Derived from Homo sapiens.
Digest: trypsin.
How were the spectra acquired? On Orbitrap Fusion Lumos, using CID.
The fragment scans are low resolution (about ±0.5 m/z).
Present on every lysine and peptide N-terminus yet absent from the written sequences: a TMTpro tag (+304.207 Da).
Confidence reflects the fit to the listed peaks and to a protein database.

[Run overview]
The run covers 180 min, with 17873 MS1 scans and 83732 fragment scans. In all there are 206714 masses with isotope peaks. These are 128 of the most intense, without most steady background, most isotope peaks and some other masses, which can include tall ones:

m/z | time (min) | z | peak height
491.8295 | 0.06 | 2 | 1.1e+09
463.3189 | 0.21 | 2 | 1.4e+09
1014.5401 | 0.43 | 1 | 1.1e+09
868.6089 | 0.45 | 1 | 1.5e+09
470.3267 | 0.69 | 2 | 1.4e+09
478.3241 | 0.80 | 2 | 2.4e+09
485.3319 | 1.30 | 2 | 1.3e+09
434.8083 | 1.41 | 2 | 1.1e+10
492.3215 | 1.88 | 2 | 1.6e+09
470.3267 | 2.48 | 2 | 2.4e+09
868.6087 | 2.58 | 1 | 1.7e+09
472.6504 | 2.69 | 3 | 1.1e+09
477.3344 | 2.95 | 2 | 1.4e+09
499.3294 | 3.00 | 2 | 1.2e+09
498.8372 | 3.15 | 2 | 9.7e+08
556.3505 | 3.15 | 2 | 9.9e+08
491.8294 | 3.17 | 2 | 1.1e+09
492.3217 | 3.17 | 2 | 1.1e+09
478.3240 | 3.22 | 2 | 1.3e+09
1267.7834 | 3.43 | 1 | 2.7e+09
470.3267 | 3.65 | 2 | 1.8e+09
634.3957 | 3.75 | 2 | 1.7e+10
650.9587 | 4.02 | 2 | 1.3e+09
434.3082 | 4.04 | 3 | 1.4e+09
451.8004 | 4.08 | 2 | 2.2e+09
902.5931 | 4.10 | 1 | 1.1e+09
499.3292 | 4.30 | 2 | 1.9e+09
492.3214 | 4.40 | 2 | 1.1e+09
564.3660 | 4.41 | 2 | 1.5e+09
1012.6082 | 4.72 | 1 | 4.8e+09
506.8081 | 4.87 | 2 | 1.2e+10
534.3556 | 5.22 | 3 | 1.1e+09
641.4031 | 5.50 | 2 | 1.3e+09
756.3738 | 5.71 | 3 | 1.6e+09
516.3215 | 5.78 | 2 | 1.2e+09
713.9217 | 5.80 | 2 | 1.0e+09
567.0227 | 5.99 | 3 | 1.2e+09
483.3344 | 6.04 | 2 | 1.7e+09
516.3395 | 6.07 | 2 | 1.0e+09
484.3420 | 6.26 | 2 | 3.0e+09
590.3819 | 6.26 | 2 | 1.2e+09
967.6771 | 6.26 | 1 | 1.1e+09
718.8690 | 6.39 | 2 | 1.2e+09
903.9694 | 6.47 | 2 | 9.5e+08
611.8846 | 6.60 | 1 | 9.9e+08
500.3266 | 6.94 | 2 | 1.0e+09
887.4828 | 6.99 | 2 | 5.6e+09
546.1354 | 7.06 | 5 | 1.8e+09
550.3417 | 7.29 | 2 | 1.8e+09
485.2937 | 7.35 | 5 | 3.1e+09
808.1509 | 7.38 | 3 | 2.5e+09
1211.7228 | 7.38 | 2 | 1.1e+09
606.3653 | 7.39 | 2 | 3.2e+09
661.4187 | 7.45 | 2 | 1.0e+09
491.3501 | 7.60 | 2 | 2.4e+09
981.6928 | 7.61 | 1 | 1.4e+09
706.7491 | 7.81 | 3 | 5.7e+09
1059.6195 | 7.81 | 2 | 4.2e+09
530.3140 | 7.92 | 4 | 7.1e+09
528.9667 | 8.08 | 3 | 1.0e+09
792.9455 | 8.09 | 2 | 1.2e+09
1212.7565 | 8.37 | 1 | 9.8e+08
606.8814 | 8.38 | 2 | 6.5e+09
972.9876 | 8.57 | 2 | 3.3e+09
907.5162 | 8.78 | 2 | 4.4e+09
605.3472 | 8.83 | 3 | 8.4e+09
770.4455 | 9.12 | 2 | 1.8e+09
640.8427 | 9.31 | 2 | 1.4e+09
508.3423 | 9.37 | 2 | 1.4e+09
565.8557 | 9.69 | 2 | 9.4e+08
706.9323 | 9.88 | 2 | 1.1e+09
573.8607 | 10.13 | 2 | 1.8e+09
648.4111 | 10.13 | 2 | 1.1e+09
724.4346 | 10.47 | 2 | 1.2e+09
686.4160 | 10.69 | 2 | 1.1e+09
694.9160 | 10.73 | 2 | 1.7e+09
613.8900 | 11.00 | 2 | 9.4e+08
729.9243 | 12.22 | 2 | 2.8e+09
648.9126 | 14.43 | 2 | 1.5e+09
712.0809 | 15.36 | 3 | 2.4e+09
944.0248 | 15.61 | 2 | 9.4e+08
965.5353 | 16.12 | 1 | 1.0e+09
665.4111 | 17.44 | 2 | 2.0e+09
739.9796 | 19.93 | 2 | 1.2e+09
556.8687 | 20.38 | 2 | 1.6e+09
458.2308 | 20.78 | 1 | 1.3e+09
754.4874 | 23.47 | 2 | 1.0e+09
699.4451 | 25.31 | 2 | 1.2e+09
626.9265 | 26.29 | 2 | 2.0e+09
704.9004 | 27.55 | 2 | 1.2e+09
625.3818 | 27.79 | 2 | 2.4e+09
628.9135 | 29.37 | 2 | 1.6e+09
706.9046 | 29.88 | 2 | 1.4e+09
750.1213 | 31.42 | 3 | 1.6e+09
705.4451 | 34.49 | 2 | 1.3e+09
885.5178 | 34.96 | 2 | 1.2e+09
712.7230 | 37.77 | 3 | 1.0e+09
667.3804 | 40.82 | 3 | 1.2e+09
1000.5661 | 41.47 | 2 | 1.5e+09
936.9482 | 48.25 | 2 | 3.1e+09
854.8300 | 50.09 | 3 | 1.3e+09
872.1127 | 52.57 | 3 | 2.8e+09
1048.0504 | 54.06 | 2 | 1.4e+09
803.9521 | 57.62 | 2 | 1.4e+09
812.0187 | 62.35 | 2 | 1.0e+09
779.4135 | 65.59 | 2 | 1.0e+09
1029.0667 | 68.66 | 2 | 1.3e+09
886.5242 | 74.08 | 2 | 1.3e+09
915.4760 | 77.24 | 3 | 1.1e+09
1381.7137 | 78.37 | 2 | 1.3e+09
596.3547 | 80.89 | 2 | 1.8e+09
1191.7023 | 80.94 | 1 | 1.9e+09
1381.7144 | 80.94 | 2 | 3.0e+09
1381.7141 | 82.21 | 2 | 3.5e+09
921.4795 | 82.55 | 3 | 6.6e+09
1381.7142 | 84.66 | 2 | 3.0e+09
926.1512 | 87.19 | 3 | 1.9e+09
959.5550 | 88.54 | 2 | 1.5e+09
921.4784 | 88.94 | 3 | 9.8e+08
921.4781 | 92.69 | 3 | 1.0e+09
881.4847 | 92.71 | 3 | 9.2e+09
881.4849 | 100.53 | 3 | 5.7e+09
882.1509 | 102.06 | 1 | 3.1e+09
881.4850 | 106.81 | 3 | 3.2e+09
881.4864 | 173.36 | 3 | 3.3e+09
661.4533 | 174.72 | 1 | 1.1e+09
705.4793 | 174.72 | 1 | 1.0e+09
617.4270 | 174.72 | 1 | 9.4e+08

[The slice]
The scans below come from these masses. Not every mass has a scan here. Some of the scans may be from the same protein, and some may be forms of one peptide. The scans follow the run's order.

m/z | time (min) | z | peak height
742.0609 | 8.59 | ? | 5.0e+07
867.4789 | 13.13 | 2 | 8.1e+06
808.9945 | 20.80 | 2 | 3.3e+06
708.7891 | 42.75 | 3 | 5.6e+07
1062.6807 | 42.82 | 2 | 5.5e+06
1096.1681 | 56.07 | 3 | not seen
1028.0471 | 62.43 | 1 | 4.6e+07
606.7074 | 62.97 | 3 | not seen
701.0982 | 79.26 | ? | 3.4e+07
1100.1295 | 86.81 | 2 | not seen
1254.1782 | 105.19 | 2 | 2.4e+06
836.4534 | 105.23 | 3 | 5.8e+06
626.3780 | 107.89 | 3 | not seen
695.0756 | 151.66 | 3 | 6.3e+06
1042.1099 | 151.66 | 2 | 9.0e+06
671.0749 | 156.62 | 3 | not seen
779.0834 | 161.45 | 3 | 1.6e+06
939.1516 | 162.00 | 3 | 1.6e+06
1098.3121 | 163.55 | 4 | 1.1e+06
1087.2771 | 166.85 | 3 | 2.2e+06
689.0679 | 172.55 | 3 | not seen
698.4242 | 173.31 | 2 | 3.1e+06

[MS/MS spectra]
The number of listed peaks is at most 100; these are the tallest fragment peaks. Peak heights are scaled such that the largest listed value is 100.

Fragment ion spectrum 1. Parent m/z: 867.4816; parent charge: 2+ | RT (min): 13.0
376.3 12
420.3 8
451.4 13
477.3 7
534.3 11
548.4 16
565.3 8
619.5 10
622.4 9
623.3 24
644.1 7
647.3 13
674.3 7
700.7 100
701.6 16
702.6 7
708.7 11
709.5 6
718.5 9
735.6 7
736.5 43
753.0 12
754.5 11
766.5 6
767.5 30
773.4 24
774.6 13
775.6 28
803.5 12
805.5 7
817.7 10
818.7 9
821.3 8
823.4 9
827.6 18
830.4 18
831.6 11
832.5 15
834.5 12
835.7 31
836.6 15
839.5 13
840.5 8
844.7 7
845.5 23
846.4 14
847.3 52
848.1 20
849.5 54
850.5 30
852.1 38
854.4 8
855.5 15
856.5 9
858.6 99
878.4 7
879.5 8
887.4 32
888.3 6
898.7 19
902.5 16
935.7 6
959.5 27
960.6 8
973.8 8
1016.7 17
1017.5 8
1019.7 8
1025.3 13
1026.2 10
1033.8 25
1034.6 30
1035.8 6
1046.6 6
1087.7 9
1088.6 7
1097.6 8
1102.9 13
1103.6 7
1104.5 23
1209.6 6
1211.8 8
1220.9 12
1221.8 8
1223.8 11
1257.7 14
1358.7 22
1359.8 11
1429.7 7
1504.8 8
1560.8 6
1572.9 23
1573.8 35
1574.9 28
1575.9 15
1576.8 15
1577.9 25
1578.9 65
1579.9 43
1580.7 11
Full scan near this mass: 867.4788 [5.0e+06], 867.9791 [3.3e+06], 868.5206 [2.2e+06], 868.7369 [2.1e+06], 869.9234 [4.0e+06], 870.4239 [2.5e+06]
Proposed peptide: ATGLQGPSPTTFPR
Estimated confidence: secure
Alternative assignments: -
From: Decreased expression in renal and prostate cancer protein (DERPC, P0CG12)
Peaks accounted for: 376.3 b1 | 477.3 b2 | 534.3 b3 | 619.5 a4 | 647.3 b4 | 718.5 y6 | 775.6 b5 | 805.5 y7 | 832.5 b6 | 858.6 precursor-H2O++ | 902.5 y8 | 959.5 y9 | 960.6 y9 isotope | 1016.7 b8 | 1017.5 b8 isotope | 1087.7 y10 | 1088.6 y10 isotope | 1257.7 y12 | 1358.7 y13 | 1359.8 y13 isotope

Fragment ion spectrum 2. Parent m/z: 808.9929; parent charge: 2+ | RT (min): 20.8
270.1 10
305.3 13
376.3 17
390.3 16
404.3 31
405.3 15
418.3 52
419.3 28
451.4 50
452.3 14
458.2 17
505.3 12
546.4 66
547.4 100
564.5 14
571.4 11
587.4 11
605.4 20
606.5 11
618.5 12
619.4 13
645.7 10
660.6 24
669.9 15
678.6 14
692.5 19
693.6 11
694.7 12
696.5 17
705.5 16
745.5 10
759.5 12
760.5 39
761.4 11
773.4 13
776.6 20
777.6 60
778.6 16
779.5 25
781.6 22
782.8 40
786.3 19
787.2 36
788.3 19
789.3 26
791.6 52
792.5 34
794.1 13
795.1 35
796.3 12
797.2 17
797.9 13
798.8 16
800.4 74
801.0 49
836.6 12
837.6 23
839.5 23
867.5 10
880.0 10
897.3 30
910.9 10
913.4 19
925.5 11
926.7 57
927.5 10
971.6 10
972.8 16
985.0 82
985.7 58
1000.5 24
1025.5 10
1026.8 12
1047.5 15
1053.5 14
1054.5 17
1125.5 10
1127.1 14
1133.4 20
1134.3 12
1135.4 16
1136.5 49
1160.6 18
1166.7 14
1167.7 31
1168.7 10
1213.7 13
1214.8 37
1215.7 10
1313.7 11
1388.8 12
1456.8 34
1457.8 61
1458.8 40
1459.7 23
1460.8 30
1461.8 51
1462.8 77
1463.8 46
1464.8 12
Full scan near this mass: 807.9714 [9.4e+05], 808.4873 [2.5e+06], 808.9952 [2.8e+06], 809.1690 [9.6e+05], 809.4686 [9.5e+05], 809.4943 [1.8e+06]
Proposed peptide: VTLYGSQIK
Estimated confidence: secure
Alternative assignments: -
From: Exportin-6 (XPO6, Q96QU8)
Peaks accounted for: 376.3 a1 | 390.3 y4++ | 404.3 b1 | 451.4 y1 | 452.3 y1 isotope | 505.3 b2 | 546.4 y2-H2O | 564.5 y2 | 618.5 b3 | 692.5 y3 | 693.6 y3 isotope | 779.5 y4 | 781.6 b4 | 800.4 precursor-H2O++ | 836.6 y5 | 925.5 b6 | 1053.5 b7 | 1166.7 b8 | 1213.7 y8

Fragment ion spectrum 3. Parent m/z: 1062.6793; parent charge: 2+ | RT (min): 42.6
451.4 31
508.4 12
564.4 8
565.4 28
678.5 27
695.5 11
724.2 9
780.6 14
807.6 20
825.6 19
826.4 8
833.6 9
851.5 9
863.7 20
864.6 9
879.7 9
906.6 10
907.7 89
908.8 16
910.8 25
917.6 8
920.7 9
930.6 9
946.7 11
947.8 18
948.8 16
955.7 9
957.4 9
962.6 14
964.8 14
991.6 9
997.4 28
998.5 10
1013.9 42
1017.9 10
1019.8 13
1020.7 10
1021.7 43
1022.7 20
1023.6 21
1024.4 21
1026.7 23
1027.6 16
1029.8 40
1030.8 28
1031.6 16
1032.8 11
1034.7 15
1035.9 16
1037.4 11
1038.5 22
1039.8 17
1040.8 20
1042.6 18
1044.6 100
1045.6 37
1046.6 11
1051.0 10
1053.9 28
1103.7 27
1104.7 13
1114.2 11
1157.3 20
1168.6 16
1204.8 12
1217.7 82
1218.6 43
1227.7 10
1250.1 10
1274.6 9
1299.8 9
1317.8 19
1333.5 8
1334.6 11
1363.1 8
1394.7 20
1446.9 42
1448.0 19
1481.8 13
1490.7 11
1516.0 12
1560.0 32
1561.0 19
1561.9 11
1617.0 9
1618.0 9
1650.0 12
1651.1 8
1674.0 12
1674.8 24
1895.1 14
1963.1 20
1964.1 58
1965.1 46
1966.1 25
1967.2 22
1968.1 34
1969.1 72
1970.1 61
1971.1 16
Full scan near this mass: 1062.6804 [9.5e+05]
Proposed peptide: GIKPVTLELGGK
Estimated confidence: secure
Alternative assignments: -
From: 4-trimethylaminobutyraldehyde dehydrogenase (ALDH9A1, P49189)
Peaks accounted for: 451.4 y1 | 508.4 y2 | 565.4 y3 | 678.5 y4 | 807.6 y5 | 825.6 y10++ | 879.7 a3 | 907.7 b3 | 908.8 b3 isotope | 920.7 y6 | 1021.7 y7 | 1022.7 y7 isotope | 1053.9 precursor-H2O++ | 1103.7 b5 or y8-NH3 | 1204.8 b6 | 1217.7 y9 | 1218.6 y9 isotope | 1299.8 b7-H2O | 1317.8 b7 | 1446.9 b8 | 1448.0 b8 isotope | 1560.0 b9 | 1561.0 b9 isotope | 1617.0 b10 | 1618.0 b10 isotope | 1650.0 y10 | 1651.1 y10 isotope | 1674.0 b11

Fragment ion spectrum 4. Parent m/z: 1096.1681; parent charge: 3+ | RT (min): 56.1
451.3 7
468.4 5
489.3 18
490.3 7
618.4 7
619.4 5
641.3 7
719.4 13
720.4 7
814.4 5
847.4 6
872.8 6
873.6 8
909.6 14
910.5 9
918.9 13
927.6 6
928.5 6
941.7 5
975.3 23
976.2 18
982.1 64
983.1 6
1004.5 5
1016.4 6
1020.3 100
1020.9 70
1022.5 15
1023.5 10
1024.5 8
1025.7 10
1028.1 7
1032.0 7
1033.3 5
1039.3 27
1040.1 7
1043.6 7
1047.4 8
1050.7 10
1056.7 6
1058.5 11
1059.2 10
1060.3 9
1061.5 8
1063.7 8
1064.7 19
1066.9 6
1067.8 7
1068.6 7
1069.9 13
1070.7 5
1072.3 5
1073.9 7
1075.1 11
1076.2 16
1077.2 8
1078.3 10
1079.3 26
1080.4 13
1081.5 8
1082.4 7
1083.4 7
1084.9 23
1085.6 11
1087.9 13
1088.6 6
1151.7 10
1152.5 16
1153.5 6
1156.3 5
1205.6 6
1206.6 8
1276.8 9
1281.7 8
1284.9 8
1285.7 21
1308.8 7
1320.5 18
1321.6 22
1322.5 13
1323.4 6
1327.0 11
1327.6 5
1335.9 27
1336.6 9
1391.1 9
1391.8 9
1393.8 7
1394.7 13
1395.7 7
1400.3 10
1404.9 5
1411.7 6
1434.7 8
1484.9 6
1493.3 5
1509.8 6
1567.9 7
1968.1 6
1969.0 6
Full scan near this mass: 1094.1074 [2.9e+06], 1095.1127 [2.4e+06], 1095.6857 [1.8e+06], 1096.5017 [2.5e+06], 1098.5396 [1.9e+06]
Proposed peptide: YNQAQLEELDDETLDDDQQTEWQR
Estimated confidence: probable
Alternative assignments: -
From: Exportin-6 (XPO6, Q96QU8)
Peaks accounted for: 468.4 b1 | 489.3 y3 | 490.3 y3 isotope | 618.4 y4 | 719.4 y5 | 720.4 y5 isotope | 847.4 y6 | 909.6 b5 | 910.5 b5 isotope | 927.6 b13++ | 975.3 y7 | 976.2 y7 isotope | 1022.5 b6 | 1023.5 b6 isotope | 1151.7 b7 | 1205.6 y9 | 1284.9 b19++ | 1320.5 y10 | 1393.8 b9

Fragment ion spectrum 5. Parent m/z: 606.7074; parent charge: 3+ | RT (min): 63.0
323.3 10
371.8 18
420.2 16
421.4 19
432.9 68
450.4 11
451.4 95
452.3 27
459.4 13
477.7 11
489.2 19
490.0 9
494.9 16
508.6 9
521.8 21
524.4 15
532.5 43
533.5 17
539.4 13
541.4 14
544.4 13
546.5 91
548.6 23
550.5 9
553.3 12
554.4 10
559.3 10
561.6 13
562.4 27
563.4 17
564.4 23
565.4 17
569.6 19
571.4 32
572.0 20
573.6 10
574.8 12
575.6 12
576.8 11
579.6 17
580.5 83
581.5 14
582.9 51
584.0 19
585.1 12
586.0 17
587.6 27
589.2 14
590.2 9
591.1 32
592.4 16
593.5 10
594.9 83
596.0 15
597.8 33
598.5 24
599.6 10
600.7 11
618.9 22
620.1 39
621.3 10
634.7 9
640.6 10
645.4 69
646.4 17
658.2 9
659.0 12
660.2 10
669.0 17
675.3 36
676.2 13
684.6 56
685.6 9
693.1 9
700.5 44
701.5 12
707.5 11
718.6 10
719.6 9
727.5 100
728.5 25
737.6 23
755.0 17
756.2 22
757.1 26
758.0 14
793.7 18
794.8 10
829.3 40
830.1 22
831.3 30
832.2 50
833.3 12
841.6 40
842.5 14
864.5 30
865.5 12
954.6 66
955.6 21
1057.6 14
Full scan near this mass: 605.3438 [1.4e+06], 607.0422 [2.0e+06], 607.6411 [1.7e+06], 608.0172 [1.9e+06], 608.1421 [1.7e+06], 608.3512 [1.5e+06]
Proposed peptide: NLLPVLHFEK
Estimated confidence: secure
Alternative assignments: -
From: F-box only protein 5 (FBXO5, Q9UKT4)
Peaks accounted for: 421.4 b5++ | 432.9 y4++ | 451.4 y1 | 452.3 y1 isotope | 546.5 b7++ | 562.4 y2-H2O | 580.5 y2 | 581.5 y2 isotope | 587.6 y7++ | 620.1 b8++ | 645.4 b3 | 646.4 b3 isotope | 684.6 b9++ | 700.5 y9++ | 727.5 y3 | 728.5 y3 isotope | 841.6 b5 | 842.5 b5 isotope | 864.5 y4 | 865.5 y4 isotope | 954.6 b6 | 955.6 b6 isotope

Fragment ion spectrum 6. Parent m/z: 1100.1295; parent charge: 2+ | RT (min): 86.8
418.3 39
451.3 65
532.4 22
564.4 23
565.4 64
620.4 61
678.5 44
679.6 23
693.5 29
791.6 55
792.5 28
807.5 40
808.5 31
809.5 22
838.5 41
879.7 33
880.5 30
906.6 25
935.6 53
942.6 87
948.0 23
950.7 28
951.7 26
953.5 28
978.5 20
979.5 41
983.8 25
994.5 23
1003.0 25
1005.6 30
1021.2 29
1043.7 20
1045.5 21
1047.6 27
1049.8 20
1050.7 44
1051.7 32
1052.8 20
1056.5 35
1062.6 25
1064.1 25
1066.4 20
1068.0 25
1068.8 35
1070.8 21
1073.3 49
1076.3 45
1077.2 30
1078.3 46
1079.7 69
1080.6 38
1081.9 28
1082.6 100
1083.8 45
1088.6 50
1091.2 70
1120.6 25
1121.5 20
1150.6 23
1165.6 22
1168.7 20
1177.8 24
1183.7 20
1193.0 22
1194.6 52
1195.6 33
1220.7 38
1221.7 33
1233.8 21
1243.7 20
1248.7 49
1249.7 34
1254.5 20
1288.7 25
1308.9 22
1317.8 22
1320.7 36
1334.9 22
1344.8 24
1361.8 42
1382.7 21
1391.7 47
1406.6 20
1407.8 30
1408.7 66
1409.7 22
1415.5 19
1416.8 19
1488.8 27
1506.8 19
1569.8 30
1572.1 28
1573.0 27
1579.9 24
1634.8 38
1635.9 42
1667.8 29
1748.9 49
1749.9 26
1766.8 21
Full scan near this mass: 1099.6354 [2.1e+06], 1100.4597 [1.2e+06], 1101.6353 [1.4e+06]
Proposed peptide: GAVFEGLGN[+0.9840]VASVELK
Estimated confidence: probable
Alternative assignments: -
From: Protein Njmu-R1 (C17orf75, Q9HAS0)
Peaks accounted for: 451.3 y1 | 532.4 b3 | 564.4 y2 | 693.5 y3 | 879.7 y5 | 950.7 y6 or a7 | 978.5 b7 | 1049.8 y7 | 1091.2 precursor-H2O++ | 1150.6 b9 | 1317.8 y10-NH3 | 1320.7 b11 | 1334.9 y10 | 1391.7 y11 | 1407.8 b12 | 1488.8 b13-H2O | 1506.8 b13 | 1635.9 b14 | 1667.8 y13 | 1748.9 b15 | 1749.9 b15 isotope | 1766.8 y14

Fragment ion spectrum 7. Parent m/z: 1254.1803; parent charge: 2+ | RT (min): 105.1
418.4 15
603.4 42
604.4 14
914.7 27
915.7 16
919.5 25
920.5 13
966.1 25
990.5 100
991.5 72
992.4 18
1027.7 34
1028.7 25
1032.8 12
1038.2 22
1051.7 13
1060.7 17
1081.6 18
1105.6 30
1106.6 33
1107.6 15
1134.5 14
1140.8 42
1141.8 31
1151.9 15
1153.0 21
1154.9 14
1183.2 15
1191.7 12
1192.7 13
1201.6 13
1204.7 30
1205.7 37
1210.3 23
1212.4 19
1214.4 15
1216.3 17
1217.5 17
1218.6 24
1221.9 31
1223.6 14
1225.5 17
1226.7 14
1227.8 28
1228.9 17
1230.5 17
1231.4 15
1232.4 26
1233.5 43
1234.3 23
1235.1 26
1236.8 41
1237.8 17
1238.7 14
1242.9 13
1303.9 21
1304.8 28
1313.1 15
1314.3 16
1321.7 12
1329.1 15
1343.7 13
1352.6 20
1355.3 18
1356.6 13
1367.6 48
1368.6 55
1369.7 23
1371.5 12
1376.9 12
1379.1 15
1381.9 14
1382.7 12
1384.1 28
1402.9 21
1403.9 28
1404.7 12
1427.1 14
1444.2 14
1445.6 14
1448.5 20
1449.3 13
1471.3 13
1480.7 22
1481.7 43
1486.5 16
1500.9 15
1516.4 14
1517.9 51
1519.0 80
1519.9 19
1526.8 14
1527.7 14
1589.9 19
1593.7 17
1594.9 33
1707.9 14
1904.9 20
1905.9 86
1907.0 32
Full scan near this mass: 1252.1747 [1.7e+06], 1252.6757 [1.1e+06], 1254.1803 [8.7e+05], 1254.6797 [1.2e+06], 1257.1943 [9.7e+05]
Proposed peptide: IGQPTLLLYVDAGPETMTQR
Estimated confidence: probable
Alternative assignments: -
From: Adenylate kinase isoenzyme 1 (AK1, P00568)
Peaks accounted for: 418.4 b1 | 603.4 b3 | 604.4 b3 isotope | 914.7 b6 | 915.7 b6 isotope | 919.5 y8 | 920.5 y8 isotope | 990.5 y9 | 991.5 y9 isotope | 1027.7 b7 | 1028.7 b7 isotope | 1105.6 y10 | 1140.8 b8 | 1141.8 b8 isotope | 1204.7 y11 | 1303.9 b9 | 1367.6 y12 | 1402.9 b10 | 1480.7 y13 | 1500.9 b11-NH3 | 1517.9 b11 | 1904.9 y17

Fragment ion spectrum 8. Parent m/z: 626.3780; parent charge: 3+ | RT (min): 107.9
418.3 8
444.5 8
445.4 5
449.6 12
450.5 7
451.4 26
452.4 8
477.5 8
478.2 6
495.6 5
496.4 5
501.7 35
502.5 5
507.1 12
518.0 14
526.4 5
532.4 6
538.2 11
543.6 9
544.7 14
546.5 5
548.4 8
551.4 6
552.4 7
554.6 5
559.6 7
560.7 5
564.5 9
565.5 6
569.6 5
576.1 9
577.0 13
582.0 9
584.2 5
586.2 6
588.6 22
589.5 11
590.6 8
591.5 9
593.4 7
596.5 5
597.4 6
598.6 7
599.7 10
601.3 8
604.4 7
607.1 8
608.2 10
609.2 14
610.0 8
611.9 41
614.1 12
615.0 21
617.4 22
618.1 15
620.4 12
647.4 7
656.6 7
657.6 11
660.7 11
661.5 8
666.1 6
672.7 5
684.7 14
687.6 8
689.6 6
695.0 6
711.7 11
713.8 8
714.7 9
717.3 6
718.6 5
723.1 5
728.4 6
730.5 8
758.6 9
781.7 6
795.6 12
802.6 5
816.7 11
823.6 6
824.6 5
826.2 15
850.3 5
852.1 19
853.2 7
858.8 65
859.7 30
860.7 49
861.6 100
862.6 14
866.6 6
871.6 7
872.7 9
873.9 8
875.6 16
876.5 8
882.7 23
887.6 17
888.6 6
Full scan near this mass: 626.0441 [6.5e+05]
Proposed peptide: no reliable match

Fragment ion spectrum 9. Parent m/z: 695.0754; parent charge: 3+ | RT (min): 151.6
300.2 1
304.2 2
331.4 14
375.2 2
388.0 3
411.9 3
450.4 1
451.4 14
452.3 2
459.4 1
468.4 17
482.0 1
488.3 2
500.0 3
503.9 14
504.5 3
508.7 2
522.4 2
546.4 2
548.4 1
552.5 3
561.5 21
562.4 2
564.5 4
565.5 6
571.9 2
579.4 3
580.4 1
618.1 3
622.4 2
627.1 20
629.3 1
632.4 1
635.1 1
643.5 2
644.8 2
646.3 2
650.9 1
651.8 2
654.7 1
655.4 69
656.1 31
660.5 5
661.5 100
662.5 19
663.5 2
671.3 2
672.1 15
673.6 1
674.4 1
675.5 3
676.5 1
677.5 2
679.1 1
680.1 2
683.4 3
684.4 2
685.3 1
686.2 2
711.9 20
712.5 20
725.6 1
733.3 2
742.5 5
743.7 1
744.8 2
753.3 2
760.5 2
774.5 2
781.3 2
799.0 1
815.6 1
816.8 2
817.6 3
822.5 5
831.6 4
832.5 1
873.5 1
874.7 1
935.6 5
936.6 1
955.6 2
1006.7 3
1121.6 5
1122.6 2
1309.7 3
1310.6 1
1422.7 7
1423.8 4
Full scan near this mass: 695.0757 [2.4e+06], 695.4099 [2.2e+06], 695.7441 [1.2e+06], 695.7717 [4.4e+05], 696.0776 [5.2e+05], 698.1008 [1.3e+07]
Proposed peptide: LQEFLADMGLPLK
Estimated confidence: secure
Alternative assignments: -
From: Cell division control protein 45 homolog (CDC45, O75419)
Peaks accounted for: 331.4 y3++ | 388.0 y4++ | 451.4 y1 | 452.3 y1 isotope | 468.4 b5++ | 503.9 b6++ | 552.5 b7-H2O++ | 561.5 b7++ | 564.5 y2 | 627.1 b8++ | 643.5 y3-H2O | 655.4 b9++ | 661.5 y3 | 662.5 y3 isotope | 675.5 b3 | 676.5 b3 isotope | 711.9 b10++ | 774.5 y4 | 822.5 b4 | 831.6 y5 | 832.5 y5 isotope | 935.6 b5 | 936.6 b5 isotope | 1006.7 b6 | 1121.6 b7 | 1122.6 b7 isotope | 1309.7 b9 | 1310.6 b9 isotope | 1422.7 b10 | 1423.8 b10 isotope

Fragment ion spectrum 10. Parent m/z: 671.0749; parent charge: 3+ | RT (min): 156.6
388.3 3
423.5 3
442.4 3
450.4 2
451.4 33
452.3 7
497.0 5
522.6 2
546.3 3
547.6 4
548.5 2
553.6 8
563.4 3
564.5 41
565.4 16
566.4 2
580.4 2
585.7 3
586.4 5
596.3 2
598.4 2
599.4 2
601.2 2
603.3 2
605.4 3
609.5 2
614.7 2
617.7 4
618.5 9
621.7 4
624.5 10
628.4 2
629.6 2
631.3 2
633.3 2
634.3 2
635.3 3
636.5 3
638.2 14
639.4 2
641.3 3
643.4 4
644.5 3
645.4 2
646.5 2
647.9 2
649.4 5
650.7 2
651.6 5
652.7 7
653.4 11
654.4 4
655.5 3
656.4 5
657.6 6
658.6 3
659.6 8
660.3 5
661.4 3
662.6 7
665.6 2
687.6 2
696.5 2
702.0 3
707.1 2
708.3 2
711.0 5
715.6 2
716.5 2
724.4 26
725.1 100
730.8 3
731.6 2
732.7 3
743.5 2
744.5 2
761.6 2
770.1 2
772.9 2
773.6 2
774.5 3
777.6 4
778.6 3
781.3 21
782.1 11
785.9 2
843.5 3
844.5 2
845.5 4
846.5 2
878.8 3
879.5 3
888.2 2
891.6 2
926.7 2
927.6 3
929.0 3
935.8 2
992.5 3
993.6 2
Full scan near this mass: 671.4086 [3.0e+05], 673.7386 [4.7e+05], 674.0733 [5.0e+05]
Proposed peptide: EQLVAFLENVLK
Estimated confidence: secure
Alternative assignments: -
From: DNA polymerase subunit gamma-2 (POLG2, Q9UHN1)
Peaks accounted for: 451.4 y1 | 452.3 y1 isotope | 553.6 b7++ | 564.5 y2 | 565.4 y2 isotope | 724.4 b10++ | 774.5 b4 | 777.6 y4 | 781.3 b11++ | 845.5 b5 | 846.5 b5 isotope | 992.5 b6 | 993.6 b6 isotope

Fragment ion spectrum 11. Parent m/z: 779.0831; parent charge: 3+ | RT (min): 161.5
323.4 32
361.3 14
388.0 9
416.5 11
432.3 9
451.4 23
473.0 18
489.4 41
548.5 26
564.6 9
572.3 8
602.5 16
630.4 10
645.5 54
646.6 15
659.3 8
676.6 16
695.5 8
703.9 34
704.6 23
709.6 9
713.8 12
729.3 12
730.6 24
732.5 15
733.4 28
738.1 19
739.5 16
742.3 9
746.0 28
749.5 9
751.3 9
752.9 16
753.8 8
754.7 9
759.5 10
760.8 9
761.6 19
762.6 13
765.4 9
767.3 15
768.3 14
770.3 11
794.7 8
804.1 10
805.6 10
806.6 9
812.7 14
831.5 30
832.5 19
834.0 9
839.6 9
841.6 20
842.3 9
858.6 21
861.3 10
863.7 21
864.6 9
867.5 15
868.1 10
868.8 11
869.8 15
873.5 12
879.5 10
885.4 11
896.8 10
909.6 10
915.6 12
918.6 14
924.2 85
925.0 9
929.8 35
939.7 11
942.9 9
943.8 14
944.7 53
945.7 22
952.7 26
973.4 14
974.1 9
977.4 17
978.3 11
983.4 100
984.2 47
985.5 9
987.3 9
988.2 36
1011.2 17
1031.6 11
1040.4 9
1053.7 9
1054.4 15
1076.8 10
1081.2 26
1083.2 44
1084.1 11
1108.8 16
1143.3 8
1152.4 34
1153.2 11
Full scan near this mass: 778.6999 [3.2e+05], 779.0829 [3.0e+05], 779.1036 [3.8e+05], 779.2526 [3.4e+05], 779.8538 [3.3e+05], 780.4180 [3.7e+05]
Proposed peptide: EIEELLNNFAQQIGAWR
Estimated confidence: probable
Alternative assignments: -
From: Exportin-6 (XPO6, Q96QU8)
Peaks accounted for: 361.3 y2 | 432.3 y3 | 489.4 y4 | 602.5 y5 | 676.6 b3 | 703.9 b9++ | 709.6 y12++ | 730.6 y6 | 739.5 b10++ | 805.6 b4 | 858.6 y7 | 918.6 b5 | 924.2 b13++ | 929.8 y8 | 952.7 b14++ | 988.2 b15++ | 1076.8 y9 | 1081.2 b16++

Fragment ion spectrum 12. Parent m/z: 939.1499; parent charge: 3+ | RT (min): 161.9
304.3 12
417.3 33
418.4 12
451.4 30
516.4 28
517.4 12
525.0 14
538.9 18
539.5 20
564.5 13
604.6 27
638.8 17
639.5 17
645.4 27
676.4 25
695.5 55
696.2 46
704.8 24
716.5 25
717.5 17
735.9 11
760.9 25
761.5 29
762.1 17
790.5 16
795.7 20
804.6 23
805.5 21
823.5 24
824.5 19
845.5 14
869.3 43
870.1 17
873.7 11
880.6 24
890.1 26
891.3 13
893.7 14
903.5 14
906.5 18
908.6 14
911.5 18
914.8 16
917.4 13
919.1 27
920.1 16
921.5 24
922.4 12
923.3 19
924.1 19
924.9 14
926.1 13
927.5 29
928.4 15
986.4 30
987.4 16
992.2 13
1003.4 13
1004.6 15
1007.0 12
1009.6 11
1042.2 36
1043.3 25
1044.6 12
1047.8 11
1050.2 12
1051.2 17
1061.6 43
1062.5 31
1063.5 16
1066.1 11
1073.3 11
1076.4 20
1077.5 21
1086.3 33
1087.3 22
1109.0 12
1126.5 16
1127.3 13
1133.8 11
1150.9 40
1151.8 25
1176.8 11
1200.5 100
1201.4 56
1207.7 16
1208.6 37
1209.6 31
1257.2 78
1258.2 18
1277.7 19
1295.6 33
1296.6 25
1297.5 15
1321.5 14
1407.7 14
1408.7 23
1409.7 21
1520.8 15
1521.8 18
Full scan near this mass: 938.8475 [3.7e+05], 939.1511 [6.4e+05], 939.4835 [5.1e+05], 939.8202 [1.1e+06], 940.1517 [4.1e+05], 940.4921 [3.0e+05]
Proposed peptide: EEIFGPVMSILSFDTEAEVLER
Estimated confidence: secure
Alternative assignments: -
From: 4-trimethylaminobutyraldehyde dehydrogenase (ALDH9A1, P49189)
Peaks accounted for: 304.3 y2 | 417.3 y3 | 418.4 y3 isotope | 516.4 y4 | 517.4 y4 isotope | 645.4 y5 | 676.4 b3 | 716.5 y6 | 804.6 b12++ | 823.5 b4 | 845.5 y7 | 869.3 b13-H2O++ | 880.6 b5 | 986.4 b15++ | 1061.6 y9 | 1062.5 y9 isotope | 1086.3 b17++ | 1150.9 b18++ | 1200.5 b19++ | 1207.7 b8 | 1208.6 y10 | 1209.6 y10 isotope | 1295.6 y11 | 1296.6 y11 isotope | 1408.7 y12 | 1409.7 y12 isotope | 1520.8 b11 | 1521.8 y13

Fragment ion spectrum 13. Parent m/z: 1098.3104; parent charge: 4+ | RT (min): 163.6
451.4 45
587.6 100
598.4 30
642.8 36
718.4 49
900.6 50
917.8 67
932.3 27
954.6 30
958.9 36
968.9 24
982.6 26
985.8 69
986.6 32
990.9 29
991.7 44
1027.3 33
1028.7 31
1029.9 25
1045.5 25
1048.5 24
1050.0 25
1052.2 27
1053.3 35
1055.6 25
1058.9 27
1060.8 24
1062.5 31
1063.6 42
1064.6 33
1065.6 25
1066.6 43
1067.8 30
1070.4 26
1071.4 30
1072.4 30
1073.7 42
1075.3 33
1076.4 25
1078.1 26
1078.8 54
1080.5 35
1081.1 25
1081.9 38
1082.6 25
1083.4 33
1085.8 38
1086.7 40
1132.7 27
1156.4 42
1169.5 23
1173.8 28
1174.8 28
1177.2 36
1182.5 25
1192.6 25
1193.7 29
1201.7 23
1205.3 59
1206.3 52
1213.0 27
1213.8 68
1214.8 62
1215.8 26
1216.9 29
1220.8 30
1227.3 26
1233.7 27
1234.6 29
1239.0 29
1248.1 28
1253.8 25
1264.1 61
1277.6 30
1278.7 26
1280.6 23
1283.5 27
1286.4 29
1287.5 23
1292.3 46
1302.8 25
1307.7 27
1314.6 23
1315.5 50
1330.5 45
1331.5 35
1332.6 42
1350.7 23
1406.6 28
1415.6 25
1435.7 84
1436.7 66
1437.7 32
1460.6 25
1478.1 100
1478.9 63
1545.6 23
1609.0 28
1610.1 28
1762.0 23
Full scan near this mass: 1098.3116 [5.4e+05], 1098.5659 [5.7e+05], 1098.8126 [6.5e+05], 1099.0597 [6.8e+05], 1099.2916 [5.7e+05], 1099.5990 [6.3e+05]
Proposed peptide: GIAEEQMENEPQFSAIMQAFGQSFLQPDIHLFK at M+1
Estimated confidence: uncertain
Alternative assignments: GIAEEQMENEPQFSAIMQAFGQSFLQ[+0.9840]PDIHLFK - outside chance; GIAEEQMENEPQFSAIMQAFGQ[+0.9840]SFLQPDIHLFK - outside chance
From: Exportin-6 (XPO6, Q96QU8)
Fragments explained for the first candidate: 451.4 y1 | 587.6 y7++ | 598.4 y2 | 917.8 y13++ | 985.8 y23+++ | 1028.7 y24+++ | 1045.5 b7-H2O | 1063.6 b7 | 1064.6 b7 isotope | 1156.4 y17++ | 1169.5 b18++ | 1173.8 y7 | 1192.6 b8 | 1205.3 b19++ | 1213.0 y18++ | 1248.1 y19++ | 1435.7 b10 | 1436.7 b10 isotope | 1478.1 y23++ | 1609.0 b26++

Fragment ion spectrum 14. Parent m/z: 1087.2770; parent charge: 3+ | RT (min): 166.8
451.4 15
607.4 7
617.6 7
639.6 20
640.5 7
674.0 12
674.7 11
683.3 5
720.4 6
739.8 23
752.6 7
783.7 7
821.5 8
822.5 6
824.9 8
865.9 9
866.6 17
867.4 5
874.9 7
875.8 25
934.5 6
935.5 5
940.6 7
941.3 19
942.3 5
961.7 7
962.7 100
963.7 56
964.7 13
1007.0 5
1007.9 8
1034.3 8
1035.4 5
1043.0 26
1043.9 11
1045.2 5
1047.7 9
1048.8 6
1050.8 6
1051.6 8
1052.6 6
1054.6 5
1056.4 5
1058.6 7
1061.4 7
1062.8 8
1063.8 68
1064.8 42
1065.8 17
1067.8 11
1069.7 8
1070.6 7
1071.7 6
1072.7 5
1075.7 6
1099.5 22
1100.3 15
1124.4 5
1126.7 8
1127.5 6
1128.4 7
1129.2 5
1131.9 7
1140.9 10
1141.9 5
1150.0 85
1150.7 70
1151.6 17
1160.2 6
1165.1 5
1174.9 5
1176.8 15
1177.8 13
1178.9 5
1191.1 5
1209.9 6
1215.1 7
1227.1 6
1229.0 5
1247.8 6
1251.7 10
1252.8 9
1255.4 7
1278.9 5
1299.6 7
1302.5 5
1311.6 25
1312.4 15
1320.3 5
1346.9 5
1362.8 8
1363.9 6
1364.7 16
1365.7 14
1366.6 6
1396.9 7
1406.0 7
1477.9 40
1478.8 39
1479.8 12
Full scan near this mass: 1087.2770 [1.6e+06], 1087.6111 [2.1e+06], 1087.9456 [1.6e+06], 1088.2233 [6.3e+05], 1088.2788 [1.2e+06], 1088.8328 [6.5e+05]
Proposed peptide: QNTQQFVTLISTTMDAITPLISTK
Estimated confidence: secure
Alternative assignments: -
From: Exportin-6 (XPO6, Q96QU8)
Peaks accounted for: 451.4 y1 | 639.6 y3 | 640.5 y3 isotope | 752.6 y4 | 962.7 y6 | 963.7 y6 isotope | 1043.0 b16++ | 1051.6 b6 | 1052.6 b6 isotope | 1063.8 y7 | 1064.8 y7 isotope | 1099.5 b17++ | 1140.9 b18-H2O++ | 1150.0 b18++ | 1150.7 b7 | 1151.6 b7 isotope | 1176.8 y8 | 1177.8 y8 isotope | 1247.8 y9 | 1251.7 b8 | 1252.8 b8 isotope | 1311.6 b21++ | 1346.9 b9-H2O | 1362.8 y10 | 1363.9 y10 isotope | 1364.7 b9 | 1365.7 b9 isotope | 1477.9 b10 | 1478.8 b10 isotope

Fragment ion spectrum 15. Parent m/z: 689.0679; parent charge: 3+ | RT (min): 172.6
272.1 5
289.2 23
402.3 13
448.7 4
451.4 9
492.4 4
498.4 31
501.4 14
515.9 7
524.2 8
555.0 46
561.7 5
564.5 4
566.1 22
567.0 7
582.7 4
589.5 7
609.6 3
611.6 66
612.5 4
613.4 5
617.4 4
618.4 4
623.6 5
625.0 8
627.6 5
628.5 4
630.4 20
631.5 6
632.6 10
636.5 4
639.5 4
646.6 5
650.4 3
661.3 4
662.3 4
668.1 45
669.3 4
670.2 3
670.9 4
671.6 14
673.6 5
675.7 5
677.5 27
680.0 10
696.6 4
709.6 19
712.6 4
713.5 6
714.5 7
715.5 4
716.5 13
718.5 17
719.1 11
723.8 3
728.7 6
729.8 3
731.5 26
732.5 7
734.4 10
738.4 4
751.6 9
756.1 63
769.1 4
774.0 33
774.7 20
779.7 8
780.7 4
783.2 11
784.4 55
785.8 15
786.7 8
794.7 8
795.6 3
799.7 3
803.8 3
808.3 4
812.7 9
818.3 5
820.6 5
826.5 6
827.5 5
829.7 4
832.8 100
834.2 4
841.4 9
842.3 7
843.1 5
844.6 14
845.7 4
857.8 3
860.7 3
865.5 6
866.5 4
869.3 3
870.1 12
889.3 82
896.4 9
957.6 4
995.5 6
Proposed peptide: YEDALVLLLTEVLNR
Estimated confidence: secure
Alternative assignments: -
From: Exportin-6 (XPO6, Q96QU8)
Peaks accounted for: 289.2 y2 | 402.3 y3 | 498.4 b6++ | 501.4 y4 | 555.0 b7++ | 611.6 b8++ | 630.4 y5 | 631.5 y5 isotope | 668.1 b9++ | 677.5 y12++ | 709.6 b10-H2O++ | 718.5 b10++ | 731.5 y6 | 732.5 y6 isotope | 774.0 b11-H2O++ | 783.2 b11++ | 832.8 b12++ | 844.6 y7 | 845.7 y7 isotope | 889.3 b13++ | 957.6 y8 | 995.5 b6

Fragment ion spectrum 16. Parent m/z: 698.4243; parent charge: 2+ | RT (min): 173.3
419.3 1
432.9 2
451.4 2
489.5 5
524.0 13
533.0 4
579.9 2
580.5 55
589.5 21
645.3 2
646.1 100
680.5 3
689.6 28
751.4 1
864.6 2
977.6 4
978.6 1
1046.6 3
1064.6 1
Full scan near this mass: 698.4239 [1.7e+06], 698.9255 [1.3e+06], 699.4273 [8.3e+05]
Proposed peptide: FLDALISLLS
Estimated confidence: probable
Alternative assignments: -
From: Cell division control protein 45 homolog (CDC45, O75419)
Peaks accounted for: 419.3 y4 | 680.5 b3 | 689.6 precursor-H2O++ | 751.4 b4 | 864.6 b5 | 977.6 b6 | 978.6 b6 isotope | 1046.6 b7-H2O | 1064.6 b7

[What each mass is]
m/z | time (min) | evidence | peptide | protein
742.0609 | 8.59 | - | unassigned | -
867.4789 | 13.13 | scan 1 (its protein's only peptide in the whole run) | ATGLQGPSPTTFPR | DERPC (rests on one peptide)
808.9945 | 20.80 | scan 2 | VTLYGSQIK | XPO6
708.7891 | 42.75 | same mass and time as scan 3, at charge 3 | GIKPVTLELGGK | ALDH9A1
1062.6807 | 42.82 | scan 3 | GIKPVTLELGGK | ALDH9A1
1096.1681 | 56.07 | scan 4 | YNQAQLEELDDETLDDDQQTEWQR | XPO6
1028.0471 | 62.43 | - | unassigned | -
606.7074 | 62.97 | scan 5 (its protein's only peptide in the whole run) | NLLPVLHFEK | FBXO5 (rests on one peptide)
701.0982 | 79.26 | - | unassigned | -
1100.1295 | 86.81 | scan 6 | GAVFEGLGN[+0.9840]VASVELK | C17orf75
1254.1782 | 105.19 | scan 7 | IGQPTLLLYVDAGPETMTQR | AK1
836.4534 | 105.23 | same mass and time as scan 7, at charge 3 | IGQPTLLLYVDAGPETMTQR | AK1
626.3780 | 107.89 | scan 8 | unassigned | -
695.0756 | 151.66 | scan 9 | LQEFLADMGLPLK | CDC45
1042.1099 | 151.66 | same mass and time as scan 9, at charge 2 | LQEFLADMGLPLK | CDC45
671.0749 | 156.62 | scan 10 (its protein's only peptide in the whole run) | EQLVAFLENVLK | POLG2 (rests on one peptide)
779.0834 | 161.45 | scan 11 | EIEELLNNFAQQIGAWR | XPO6
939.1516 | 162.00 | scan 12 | EEIFGPVMSILSFDTEAEVLER | ALDH9A1
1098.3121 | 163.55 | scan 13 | GIAEEQMENEPQFSAIMQAFGQSFLQPDIHLFK at M+1 (modification uncertain) | XPO6
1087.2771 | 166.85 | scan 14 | QNTQQFVTLISTTMDAITPLISTK | XPO6
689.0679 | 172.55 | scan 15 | YEDALVLLLTEVLNR | XPO6
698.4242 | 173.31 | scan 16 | FLDALISLLS | CDC45

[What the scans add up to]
- Scans 2, 4, 11, 13, 14 and 15: 6 peptides of Exportin-6 (XPO6, Q96QU8). These scans cover residues 30-46, 446-460, 465-488, 593-601, 645-668 and 965-997 of its 1125 residues.
- Scans 3 and 12: 2 peptides of 4-trimethylaminobutyraldehyde dehydrogenase (ALDH9A1, P49189). These scans cover residues 247-258 and 390-411 of its 494 residues.
- Scans 9 and 16: 2 peptides of Cell division control protein 45 homolog (CDC45, O75419). These scans cover residues 311-323 and 557-566 of its 566 residues.